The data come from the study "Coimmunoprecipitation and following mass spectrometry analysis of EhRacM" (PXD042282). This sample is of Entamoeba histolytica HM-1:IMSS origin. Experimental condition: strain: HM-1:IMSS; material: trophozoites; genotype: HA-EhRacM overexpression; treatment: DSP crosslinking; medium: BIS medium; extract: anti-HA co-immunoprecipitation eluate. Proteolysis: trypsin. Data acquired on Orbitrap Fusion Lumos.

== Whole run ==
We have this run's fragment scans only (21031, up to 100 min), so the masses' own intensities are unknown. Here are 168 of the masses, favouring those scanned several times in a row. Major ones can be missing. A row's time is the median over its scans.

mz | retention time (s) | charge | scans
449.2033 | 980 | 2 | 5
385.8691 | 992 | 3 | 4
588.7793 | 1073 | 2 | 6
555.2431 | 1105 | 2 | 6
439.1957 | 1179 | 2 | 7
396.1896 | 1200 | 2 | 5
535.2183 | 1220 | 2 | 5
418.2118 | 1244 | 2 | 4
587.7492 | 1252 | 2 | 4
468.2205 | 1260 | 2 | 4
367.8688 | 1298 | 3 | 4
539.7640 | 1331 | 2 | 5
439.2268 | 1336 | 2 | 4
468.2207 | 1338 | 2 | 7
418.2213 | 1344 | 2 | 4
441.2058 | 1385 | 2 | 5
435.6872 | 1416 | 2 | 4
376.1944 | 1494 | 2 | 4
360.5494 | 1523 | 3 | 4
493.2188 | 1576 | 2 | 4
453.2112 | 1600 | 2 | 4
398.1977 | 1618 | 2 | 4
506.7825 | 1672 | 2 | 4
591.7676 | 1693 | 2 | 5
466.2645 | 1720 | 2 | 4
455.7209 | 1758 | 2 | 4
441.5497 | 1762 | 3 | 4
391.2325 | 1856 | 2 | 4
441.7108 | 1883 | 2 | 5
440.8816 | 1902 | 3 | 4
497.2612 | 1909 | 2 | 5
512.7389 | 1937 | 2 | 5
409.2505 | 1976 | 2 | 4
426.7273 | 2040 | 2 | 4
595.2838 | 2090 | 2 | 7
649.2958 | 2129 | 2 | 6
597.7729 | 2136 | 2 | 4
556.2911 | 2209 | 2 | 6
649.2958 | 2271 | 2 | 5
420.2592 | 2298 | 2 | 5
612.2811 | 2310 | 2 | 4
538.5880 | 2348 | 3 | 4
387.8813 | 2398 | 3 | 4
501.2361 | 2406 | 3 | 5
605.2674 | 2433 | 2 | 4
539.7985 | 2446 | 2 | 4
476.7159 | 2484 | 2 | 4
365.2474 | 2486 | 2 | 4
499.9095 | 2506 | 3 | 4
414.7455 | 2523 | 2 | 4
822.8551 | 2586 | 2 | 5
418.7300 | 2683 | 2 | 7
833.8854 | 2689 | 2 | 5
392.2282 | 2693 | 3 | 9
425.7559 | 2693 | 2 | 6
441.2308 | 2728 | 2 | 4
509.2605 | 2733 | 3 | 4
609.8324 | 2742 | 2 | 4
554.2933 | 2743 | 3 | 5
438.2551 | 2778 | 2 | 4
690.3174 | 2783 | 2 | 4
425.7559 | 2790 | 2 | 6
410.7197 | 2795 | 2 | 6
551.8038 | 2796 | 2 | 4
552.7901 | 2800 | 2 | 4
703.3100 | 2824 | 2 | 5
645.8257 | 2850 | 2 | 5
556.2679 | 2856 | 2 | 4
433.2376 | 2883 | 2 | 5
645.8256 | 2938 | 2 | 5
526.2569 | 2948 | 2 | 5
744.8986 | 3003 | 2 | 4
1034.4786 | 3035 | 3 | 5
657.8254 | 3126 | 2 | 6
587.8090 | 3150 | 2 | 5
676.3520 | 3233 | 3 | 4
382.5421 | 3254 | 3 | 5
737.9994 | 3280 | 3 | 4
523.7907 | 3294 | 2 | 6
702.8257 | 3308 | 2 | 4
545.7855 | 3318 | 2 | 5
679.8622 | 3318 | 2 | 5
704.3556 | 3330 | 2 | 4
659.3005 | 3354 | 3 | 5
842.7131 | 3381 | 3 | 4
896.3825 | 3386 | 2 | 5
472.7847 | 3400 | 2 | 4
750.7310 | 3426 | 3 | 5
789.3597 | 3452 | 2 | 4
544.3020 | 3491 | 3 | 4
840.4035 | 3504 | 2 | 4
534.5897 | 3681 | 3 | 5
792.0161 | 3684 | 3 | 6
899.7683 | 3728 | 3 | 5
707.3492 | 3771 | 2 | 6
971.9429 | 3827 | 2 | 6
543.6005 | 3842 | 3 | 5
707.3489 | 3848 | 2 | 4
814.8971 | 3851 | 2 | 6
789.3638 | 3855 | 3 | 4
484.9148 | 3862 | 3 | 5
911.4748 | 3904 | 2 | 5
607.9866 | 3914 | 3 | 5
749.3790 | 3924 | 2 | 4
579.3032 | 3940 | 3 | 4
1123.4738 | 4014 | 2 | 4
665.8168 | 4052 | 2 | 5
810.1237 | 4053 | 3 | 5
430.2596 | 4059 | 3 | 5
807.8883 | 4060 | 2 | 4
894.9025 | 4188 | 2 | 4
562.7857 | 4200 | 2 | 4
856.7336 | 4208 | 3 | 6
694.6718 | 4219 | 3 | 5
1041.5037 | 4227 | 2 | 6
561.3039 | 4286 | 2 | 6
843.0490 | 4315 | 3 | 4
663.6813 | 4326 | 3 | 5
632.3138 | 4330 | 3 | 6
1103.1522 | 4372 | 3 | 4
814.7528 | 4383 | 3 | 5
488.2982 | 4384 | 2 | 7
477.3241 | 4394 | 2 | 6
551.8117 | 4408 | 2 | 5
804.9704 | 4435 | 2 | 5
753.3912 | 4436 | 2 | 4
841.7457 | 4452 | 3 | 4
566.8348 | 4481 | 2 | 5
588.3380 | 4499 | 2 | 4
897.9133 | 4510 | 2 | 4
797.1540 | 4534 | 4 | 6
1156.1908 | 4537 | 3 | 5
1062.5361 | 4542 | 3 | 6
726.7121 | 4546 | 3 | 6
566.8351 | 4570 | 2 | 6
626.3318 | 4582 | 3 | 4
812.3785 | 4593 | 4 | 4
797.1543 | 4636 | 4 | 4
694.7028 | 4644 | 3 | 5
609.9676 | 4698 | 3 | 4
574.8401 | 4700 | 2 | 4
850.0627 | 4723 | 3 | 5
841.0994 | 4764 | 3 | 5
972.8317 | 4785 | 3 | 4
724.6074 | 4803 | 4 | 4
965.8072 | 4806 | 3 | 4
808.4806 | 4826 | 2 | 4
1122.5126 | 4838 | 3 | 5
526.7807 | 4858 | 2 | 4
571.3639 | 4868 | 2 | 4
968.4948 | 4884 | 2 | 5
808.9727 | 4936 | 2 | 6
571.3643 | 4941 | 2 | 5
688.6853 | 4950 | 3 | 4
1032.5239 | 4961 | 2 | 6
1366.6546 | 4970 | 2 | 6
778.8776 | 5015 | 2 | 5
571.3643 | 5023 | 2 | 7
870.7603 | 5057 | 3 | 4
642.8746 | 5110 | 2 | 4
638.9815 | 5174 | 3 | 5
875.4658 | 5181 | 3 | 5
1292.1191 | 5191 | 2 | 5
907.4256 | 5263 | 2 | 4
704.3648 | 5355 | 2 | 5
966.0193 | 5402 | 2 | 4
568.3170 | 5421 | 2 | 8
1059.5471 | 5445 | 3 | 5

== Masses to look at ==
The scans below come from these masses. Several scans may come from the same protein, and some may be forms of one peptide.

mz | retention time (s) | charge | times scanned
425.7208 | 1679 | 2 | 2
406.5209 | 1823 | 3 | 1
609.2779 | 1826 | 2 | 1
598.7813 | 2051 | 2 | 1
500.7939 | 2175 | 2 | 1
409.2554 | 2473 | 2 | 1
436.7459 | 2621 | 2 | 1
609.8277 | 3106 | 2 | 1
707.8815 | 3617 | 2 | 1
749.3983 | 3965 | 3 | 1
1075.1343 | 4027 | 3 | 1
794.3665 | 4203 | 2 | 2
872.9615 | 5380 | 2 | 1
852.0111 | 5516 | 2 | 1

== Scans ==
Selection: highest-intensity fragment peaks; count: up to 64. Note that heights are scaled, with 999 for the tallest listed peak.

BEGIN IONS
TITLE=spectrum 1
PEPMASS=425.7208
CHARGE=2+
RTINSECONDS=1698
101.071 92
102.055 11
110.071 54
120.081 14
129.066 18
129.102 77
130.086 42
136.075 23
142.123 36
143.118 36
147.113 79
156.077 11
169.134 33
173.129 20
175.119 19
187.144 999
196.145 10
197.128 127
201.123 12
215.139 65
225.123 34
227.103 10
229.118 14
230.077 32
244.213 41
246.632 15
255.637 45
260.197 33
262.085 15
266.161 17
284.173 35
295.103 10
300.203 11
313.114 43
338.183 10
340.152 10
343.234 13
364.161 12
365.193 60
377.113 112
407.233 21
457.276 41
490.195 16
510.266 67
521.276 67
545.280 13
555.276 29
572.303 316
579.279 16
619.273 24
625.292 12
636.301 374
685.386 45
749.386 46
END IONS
Candidate: TIDNM(ox)LK
Est. probability: 99%
Fragment annotation:
129.102	y1-H2O
130.086	y1-NH3
147.113	y1
187.144	a2
197.128	b2-H2O
201.123	int ID-CO
215.139	b2
229.118	int ID
230.077	int DN
260.197	y2
262.085	int NM(ox)
343.234	y3-CH4SO
377.113	int DNM(ox)
407.233	y3
457.276	y4-CH4SO
490.195	int IDNM(ox)
521.276	y4
572.303	y5-CH4SO
619.273	y5-NH3
636.301	y5
685.386	y6-CH4SO
749.386	y6

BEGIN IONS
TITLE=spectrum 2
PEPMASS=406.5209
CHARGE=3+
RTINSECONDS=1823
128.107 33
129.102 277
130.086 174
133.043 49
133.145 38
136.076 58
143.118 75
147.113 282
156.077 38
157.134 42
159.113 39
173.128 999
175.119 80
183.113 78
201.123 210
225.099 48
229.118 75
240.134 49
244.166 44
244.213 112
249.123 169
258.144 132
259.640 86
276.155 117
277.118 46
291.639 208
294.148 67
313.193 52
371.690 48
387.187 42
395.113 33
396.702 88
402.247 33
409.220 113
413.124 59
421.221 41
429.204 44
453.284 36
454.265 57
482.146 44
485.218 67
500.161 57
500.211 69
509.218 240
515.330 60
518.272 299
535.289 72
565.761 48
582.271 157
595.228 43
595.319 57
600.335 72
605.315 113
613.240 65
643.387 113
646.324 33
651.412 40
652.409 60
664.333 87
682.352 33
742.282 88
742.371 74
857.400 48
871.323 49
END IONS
Candidate: SLC(cam)DHSLEEK
Est. probability: 99%
Fragment annotation:
129.102	y1-H2O
130.086	y1-NH3
133.043	imm. C(cam)
147.113	y1
173.128	a2
183.113	b2-H2O
201.123	b2
225.099	int HS
258.144	y2-H2O
276.155	y2
371.690	y6^2+
387.187	y3-H2O
413.124	int C(cam)DH
429.204	y7^2+
500.211	y8-H2O^2+
509.218	y8^2+
565.761	y9^2+
595.228	b5-H2O
605.315	y5
613.240	b5
742.371	y6
857.400	y7

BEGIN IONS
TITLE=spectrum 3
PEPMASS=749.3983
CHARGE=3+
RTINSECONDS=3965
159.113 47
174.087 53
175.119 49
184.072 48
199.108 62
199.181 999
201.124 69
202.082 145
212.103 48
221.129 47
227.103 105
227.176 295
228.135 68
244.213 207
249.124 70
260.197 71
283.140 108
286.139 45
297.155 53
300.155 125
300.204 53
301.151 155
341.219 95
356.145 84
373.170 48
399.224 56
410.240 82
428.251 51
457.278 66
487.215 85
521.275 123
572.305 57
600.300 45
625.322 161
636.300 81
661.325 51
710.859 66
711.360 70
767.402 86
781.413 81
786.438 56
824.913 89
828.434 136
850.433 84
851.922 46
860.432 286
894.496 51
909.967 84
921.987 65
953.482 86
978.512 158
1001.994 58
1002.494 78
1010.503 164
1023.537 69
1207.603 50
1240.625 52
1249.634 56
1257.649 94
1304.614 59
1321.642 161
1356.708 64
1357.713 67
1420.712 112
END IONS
Compared with scan 1, this peptide measures about 1395.75 Da heavier. Recurring here: that scan's y2, y4 and y5.
Candidate: LINSVADIVNNDKTIDNM(ox)LK
Est. probability: 99%
Fragment annotation:
174.087	int NS-CO
184.072	int NS-H2O
199.181	a2
202.082	int NS
227.176	b2
228.135	int IN
260.197	y2
283.140	int NSV-H2O
286.139	int VAD
300.155	int ADI
301.151	int NSV
341.219	b3
373.170	int SVAD
399.224	int VADI
410.240	b4-H2O
428.251	b4
457.278	y4-CH4SO
521.275	y4
572.305	y5-CH4SO
636.300	y5
661.325	y11^2+
710.859	y12^2+
711.360	y12^2+ iso1
767.402	y13^2+
786.438	y7-CH4SO
824.913	y14^2+
828.434	y15-CH4SO^2+
850.433	y7
851.922	y15-NH3^2+
860.432	y15^2+
909.967	y16^2+
953.482	y17^2+
978.512	y18-CH4SO^2+
1001.994	y18-NH3^2+
1002.494	y18-NH3^2+ iso1
1010.503	y18^2+
1207.603	y10
1257.649	y11-CH4SO
1304.614	y11-NH3
1321.642	y11
1356.708	y12-CH4SO
1357.713	y12-CH4SO iso1
1420.712	y12
Probably mixed in: FTPEEISSM(ox)VLTK (2+), giving b2 249.124, y7 781.413, y8 894.496, y9 1023.537, y11 1249.634

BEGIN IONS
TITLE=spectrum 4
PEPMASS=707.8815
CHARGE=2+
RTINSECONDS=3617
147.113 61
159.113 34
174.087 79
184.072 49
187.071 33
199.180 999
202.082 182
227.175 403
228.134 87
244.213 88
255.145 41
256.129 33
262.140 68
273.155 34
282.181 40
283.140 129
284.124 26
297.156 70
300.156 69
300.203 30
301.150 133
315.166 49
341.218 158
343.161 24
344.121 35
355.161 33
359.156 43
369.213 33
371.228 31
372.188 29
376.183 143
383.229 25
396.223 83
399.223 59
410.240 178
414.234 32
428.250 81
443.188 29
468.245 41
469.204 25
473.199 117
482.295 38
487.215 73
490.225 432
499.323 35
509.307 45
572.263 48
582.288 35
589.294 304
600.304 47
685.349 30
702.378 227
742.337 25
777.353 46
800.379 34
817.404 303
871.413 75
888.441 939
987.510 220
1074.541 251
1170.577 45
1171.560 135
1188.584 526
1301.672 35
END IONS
Compared with scan 3, this peptide measures about 831.42 Da lighter. Recurring here: that scan's b2, b3 and b4. Shifted by that mass: scan 3's y10 to 376.183 (y3 here), y11 to 490.225 (y4 here), y12 to 589.294 (y5 here).
Candidate: LINSVADIVNNDK
Est. probability: 99%
Fragment annotation:
147.113	y1
174.087	int NS-CO
184.072	int NS-H2O
187.071	int AD
199.180	a2
202.082	int NS
227.175	b2
228.134	int IN
262.140	y2
283.140	int NSV-H2O
297.156	int INS-H2O
300.156	int ADI
301.150	int NSV
315.166	int INS
341.218	b3
344.121	int NND
359.156	y3-NH3
372.188	int NSVA
376.183	y3
399.223	int VADI
410.240	b4-H2O
414.234	int INSV
428.250	b4
443.188	int VNND
473.199	y4-NH3
490.225	y4
509.307	b5-H2O
572.263	y5-NH3
589.294	y5
685.349	y6-NH3
702.378	y6
800.379	y7-NH3
817.404	y7
871.413	y8-NH3
888.441	y8
987.510	y9
1074.541	y10
1170.577	y11-H2O
1171.560	y11-NH3
1188.584	y11
1301.672	y12

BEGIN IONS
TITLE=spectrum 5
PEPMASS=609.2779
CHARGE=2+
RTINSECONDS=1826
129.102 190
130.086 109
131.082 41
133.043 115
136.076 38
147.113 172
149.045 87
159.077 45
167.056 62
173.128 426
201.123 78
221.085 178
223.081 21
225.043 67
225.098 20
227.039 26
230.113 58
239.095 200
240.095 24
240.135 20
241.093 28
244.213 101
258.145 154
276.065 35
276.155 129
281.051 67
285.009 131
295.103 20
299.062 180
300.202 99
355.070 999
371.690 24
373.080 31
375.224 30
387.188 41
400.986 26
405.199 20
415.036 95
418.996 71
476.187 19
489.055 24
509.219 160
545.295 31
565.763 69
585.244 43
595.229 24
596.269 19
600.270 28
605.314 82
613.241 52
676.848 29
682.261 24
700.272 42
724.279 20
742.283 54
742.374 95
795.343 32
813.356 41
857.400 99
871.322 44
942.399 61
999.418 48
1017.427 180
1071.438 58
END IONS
The same neutral mass as scan 2, at another charge and at about the same time. Recurring here: scan 2's y1, y2, y5, y6, y6^2+, y7, y8^2+ and y9^2+.
Candidate: SLC(cam)DHSLEEK
Est. probability: 99%
Fragment annotation:
129.102	y1-H2O
130.086	y1-NH3
133.043	imm. C(cam)
147.113	y1
173.128	a2
201.123	b2
225.098	int HS
258.145	y2-H2O
276.065	int C(cam)D
276.155	y2
371.690	y6^2+
387.188	y3-H2O
405.199	y3
509.219	y8^2+
565.763	y9^2+
585.244	a5
595.229	b5-H2O
600.270	precursor-H2O^2+
605.314	y5
613.241	b5
682.261	b6-H2O
700.272	b6
742.374	y6
795.343	b7-H2O
813.356	b7
857.400	y7
942.399	b8
999.418	y8-H2O
1017.427	y8
1071.438	b9

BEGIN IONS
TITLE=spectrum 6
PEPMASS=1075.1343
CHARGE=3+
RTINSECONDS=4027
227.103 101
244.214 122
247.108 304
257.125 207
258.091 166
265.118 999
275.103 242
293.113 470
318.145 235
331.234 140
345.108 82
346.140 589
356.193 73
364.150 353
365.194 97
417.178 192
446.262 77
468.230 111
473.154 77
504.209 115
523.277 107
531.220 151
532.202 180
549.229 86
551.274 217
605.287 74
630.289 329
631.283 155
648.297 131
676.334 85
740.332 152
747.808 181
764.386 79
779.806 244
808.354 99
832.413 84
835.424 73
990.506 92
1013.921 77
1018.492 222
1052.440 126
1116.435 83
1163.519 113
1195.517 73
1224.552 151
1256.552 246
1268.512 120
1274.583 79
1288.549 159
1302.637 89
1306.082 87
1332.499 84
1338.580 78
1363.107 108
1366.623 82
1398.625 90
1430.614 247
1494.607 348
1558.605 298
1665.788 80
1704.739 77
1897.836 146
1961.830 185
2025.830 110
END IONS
Candidate: EYAANVWNIHPC(cam)PLPETDM(ox)NDMM(diox)DIAK
Est. probability: 20%
Other contenders: EYAANVWNIHPC(cam)PLPETDM(ox)NDM(diox)MDIAK (20%)
The peaks do not settle the modification site.
Fragment annotation, assuming the first:
227.103	int PE
257.125	int AAN
258.091	int PC(cam)
265.118	a2
275.103	b2-H2O
293.113	b2
331.234	y3
346.140	b3-H2O
356.193	int AANV
364.150	b3
365.194	int NIH
417.178	b4-H2O
446.262	y4
468.230	int PC(cam)PL
531.220	b5-H2O
532.202	b5-NH3
549.229	b5
551.274	int WNIH
630.289	b6-H2O
648.297	b6
740.332	y6
747.808	y13-CH4SO^2+
779.806	y13^2+
1052.440	y9-CH4SO
1116.435	y9
1195.517	y20^2+
1256.552	y21-CH4SO^2+
1268.512	y11-CH4SO
1288.549	y21^2+
1332.499	y11
1398.625	y24-CH4SO^2+
1430.614	y24^2+
1494.607	b25-H2O^2+
1558.605	y13
1665.788	b14
1704.739	y15-CH4SO
1961.830	y17-CH4SO
2025.830	y17

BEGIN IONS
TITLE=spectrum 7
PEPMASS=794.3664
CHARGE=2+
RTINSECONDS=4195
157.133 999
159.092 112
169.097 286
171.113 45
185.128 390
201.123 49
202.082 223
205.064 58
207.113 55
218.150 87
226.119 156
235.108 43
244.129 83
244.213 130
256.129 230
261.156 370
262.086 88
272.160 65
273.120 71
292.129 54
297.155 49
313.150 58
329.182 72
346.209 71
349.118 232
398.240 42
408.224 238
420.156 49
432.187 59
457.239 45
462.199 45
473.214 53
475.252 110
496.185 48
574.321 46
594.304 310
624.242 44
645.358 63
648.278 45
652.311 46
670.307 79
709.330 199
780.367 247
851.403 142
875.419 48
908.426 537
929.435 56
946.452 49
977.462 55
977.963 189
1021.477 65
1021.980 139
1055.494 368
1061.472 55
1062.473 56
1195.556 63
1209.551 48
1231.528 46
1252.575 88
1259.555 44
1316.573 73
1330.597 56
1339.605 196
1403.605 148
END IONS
Candidate: AISGGM(ox)FGAADWFNK
Est. probability: 99%
Fragment annotation:
157.133	a2
159.092	imm. W
185.128	b2
201.123	int IS
202.082	int SGG
205.064	int GM(ox)
244.129	y2-NH3
261.156	y2
262.086	int GGM(ox)
272.160	b3
329.182	b4
349.118	int SGGM(ox)
408.224	y3
594.304	y4
709.330	y5
780.367	y6
851.403	y7
908.426	y8
1055.494	y9
1195.556	y11-CH4SO
1252.575	y12-CH4SO
1259.555	y11
1316.573	y12
1339.605	y13-CH4SO
1403.605	y13

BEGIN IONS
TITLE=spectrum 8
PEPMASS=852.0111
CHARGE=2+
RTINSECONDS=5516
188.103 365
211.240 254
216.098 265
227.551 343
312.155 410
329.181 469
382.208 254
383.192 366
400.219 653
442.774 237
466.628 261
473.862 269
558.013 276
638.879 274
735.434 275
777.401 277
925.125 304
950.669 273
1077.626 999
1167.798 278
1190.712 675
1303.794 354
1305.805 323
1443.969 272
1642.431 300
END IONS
Candidate: QSLAILGTIAQYLALK
Est. probability: 90%
Fragment annotation:
188.103	a2
216.098	b2
312.155	b3-NH3
329.181	b3
382.208	b4-H2O
383.192	b4-NH3
400.219	b4
735.434	y6
1077.626	y10
1190.712	y11
1303.794	y12

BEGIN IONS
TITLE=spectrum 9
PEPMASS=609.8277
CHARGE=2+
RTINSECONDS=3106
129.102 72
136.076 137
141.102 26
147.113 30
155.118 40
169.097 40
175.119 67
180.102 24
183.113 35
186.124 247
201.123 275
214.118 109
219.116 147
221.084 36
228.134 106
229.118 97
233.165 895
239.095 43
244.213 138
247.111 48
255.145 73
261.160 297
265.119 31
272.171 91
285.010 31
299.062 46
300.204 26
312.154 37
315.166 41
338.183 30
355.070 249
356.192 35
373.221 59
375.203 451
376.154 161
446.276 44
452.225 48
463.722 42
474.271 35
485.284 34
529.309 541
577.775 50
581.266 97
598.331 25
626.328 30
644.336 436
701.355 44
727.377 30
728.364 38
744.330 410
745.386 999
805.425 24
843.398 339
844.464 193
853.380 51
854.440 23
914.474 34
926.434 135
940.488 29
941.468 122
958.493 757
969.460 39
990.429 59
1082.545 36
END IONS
Candidate: FINVTN(deam)GVTPR
Est. probability: 99%
Fragment annotation:
175.119	y1
183.113	int VT-H2O
186.124	int NV-CO
201.123	int VT
214.118	int NV
228.134	int IN
233.165	a2
255.145	y2-NH3
261.160	b2
272.171	y2
315.166	int NVT
356.192	y3-NH3
373.221	y3
375.203	b3
446.276	a4
474.271	b4
529.309	y5
626.328	y6-H2O
644.336	y6
727.377	y7-H2O
728.364	y7-NH3
745.386	y7
940.488	y9-H2O
941.468	y9-NH3
958.493	y9

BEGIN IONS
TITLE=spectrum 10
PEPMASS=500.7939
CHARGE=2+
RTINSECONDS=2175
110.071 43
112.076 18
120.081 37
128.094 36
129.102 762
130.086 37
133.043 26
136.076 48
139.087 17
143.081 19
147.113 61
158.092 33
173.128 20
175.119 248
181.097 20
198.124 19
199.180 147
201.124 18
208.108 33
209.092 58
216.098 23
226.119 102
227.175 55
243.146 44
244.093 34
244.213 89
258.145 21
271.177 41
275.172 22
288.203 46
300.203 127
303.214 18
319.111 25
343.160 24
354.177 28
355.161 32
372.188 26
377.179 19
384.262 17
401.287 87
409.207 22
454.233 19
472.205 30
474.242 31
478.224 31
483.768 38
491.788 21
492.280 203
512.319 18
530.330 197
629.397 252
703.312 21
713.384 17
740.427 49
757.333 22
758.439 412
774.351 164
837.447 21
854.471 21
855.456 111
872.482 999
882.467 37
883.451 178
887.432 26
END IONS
Candidate: KNEVELIR
Est. probability: 99%
Fragment annotation:
158.092	y1-NH3
175.119	y1
199.180	int LI-CO
216.098	int NE-CO
226.119	b2-NH3
227.175	int LI
243.146	b2
244.093	int NE
271.177	y2-NH3
288.203	y2
343.160	int NEV
354.177	b3-H2O
355.161	b3-NH3
372.188	b3
384.262	y3-NH3
401.287	y3
454.233	b4-NH3
472.205	int NEVE
491.788	precursor-H2O^2+
492.280	precursor-NH3^2+
512.319	y4-H2O
530.330	y4
629.397	y5
713.384	b6
740.427	y6-H2O
758.439	y6
854.471	y7-H2O
855.456	y7-NH3
872.482	y7

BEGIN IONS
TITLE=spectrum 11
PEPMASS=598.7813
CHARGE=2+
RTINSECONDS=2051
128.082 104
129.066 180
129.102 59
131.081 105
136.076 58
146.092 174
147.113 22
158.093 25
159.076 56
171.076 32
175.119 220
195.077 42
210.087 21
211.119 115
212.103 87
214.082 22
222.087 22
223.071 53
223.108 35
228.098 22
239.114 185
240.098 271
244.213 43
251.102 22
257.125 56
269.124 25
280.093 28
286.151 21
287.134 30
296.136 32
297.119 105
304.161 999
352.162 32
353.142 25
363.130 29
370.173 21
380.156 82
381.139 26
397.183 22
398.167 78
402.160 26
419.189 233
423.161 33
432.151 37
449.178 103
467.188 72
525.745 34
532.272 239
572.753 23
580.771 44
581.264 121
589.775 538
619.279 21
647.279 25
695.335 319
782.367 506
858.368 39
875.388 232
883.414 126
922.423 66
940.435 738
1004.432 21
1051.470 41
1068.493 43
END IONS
Candidate: QQGTSYIDER
Est. probability: 99%
Fragment annotation:
131.081	int GT-CO
136.076	imm. Y
158.093	y1-NH3
159.076	int GT
175.119	y1
223.108	int SY-CO
239.114	b2-H2O
240.098	b2-NH3
251.102	int SY
257.125	b2
286.151	a3
287.134	y2-NH3
296.136	b3-H2O
297.119	b3-NH3
304.161	y2
397.183	b4-H2O
398.167	b4-NH3
402.160	y3-NH3
419.189	y3
525.745	y9-H2O^2+
532.272	y4
589.775	precursor-H2O^2+
647.279	b6-H2O
695.335	y5
782.367	y6
875.388	b8-H2O
883.414	y7
922.423	y8-H2O
940.435	y8
1004.432	b9-H2O
1051.470	y9-NH3
1068.493	y9

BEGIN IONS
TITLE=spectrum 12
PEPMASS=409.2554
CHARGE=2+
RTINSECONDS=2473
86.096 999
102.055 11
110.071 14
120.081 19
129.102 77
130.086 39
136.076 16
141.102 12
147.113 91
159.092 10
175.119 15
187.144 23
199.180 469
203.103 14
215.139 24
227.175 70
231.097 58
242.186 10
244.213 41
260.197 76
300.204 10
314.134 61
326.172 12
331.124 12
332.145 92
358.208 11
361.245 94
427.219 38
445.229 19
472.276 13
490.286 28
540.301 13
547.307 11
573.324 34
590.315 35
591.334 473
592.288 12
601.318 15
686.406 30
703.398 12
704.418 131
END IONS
Candidate: LITETLK
Est. probability: 90%
Other contenders: IITETIK (5%)
Leucine and isoleucine cannot be told apart here.
Fragment annotation, assuming the first:
86.096	imm. L/I
102.055	imm. E
129.102	y1-H2O
130.086	y1-NH3
147.113	y1
187.144	int IT-CO
199.180	a2
203.103	int TE-CO
215.139	int IT
227.175	b2
231.097	int TE
242.186	y2-H2O
260.197	y2
314.134	int TET-H2O
332.145	int TET
361.245	y3
445.229	int ITET
472.276	y4-H2O
490.286	y4
540.301	b5-H2O
573.324	y5-H2O
591.334	y5
686.406	y6-H2O
704.418	y6

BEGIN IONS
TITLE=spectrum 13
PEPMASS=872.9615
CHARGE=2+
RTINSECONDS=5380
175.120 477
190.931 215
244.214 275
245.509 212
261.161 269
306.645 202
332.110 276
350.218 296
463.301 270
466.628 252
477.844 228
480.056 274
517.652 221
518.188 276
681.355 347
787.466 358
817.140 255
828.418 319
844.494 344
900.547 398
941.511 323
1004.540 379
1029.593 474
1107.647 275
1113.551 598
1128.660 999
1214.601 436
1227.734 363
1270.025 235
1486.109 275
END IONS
Candidate: SDEWVVELSLLEGLR
Est. probability: 99%
Fragment annotation:
175.120	y1
332.110	b3
518.188	b4
787.466	y7
900.547	y8
1029.593	y9
1128.660	y10
1227.734	y11

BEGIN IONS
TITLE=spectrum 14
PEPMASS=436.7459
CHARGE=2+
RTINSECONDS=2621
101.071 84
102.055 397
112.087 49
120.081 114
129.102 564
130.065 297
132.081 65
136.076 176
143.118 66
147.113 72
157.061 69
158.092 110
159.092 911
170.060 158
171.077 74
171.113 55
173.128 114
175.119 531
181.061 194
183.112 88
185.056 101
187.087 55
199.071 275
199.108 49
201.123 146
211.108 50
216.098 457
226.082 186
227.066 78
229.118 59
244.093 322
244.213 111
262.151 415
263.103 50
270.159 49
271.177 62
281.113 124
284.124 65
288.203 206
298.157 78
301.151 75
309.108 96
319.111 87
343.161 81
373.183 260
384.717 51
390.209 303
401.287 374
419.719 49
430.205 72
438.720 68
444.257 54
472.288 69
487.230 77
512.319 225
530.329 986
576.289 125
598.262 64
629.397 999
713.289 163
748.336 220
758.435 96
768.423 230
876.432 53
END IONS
Against scan 10, this peptide measures about 128.10 Da lighter. The peaks in common include scan 10's y1, y2, y3, y4, y5 and y6. Moved by the same mass: scan 10's b3 to 244.093 (b2 here).
Candidate: NEVELIR
Est. probability: 99%
Fragment annotation:
102.055	imm. E
112.087	imm. R-NH3
158.092	y1-NH3
175.119	y1
216.098	a2
226.082	b2-H2O
227.066	b2-NH3
244.093	b2
271.177	y2-NH3
288.203	y2
343.161	b3
401.287	y3
512.319	y4-H2O
530.329	y4
629.397	y5
758.435	y6
Probably mixed in: EDWKGDWQSR (3+), giving y2 262.151, y3 390.209, y4 576.289, y6 748.336, y7 876.432

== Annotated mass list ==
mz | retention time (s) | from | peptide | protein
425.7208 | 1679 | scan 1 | TIDNM(ox)LK | Alpha-1,4 glucan phosphorylase (C4LWJ2)
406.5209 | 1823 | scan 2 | SLC(cam)DHSLEEK | Alpha-1,4 glucan phosphorylase (C4LWJ2)
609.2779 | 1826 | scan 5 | SLC(cam)DHSLEEK | Alpha-1,4 glucan phosphorylase (C4LWJ2)
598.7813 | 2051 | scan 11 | QQGTSYIDER | Alpha-1,4 glucan phosphorylase (C4LWJ2)
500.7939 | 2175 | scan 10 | KNEVELIR | Alpha-1,4 glucan phosphorylase (C4LWJ2)
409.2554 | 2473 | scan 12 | LITETLK | Alpha-1,4 glucan phosphorylase (C4LWJ2)
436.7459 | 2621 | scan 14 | NEVELIR | Alpha-1,4 glucan phosphorylase (C4LWJ2)
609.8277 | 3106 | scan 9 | FINVTN(deam)GVTPR | Alpha-1,4 glucan phosphorylase (C4LWJ2)
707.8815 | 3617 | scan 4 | LINSVADIVNNDK | Alpha-1,4 glucan phosphorylase (C4LWJ2)
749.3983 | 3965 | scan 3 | LINSVADIVNNDKTIDNM(ox)LK | Alpha-1,4 glucan phosphorylase (C4LWJ2)
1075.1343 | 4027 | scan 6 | EYAANVWNIHPC(cam)PLPETDM(ox)NDMM(diox)DIAK (only a guess) | Alpha-1,4 glucan phosphorylase (C4LWJ2), if the peptide is right
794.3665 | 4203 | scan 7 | AISGGM(ox)FGAADWFNK | Alpha-1,4 glucan phosphorylase (C4LWJ2)
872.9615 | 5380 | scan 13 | SDEWVVELSLLEGLR | Alpha-1,4 glucan phosphorylase (C4LWJ2)
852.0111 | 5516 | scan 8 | QSLAILGTIAQYLALK | Alpha-1,4 glucan phosphorylase (C4LWJ2)

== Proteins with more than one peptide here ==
- Scans 1, 2, 3, 4, 5, 7, 8, 9, 10, 11, 12, 13 and 14: 12 peptides of Alpha-1,4 glucan phosphorylase (EHI_096830, C4LWJ2). These scans cover residues 511-521, 534-565, 610-625, 659-678, 752-769 and 776-790 of its 884 residues. Scan 6 may belong here too.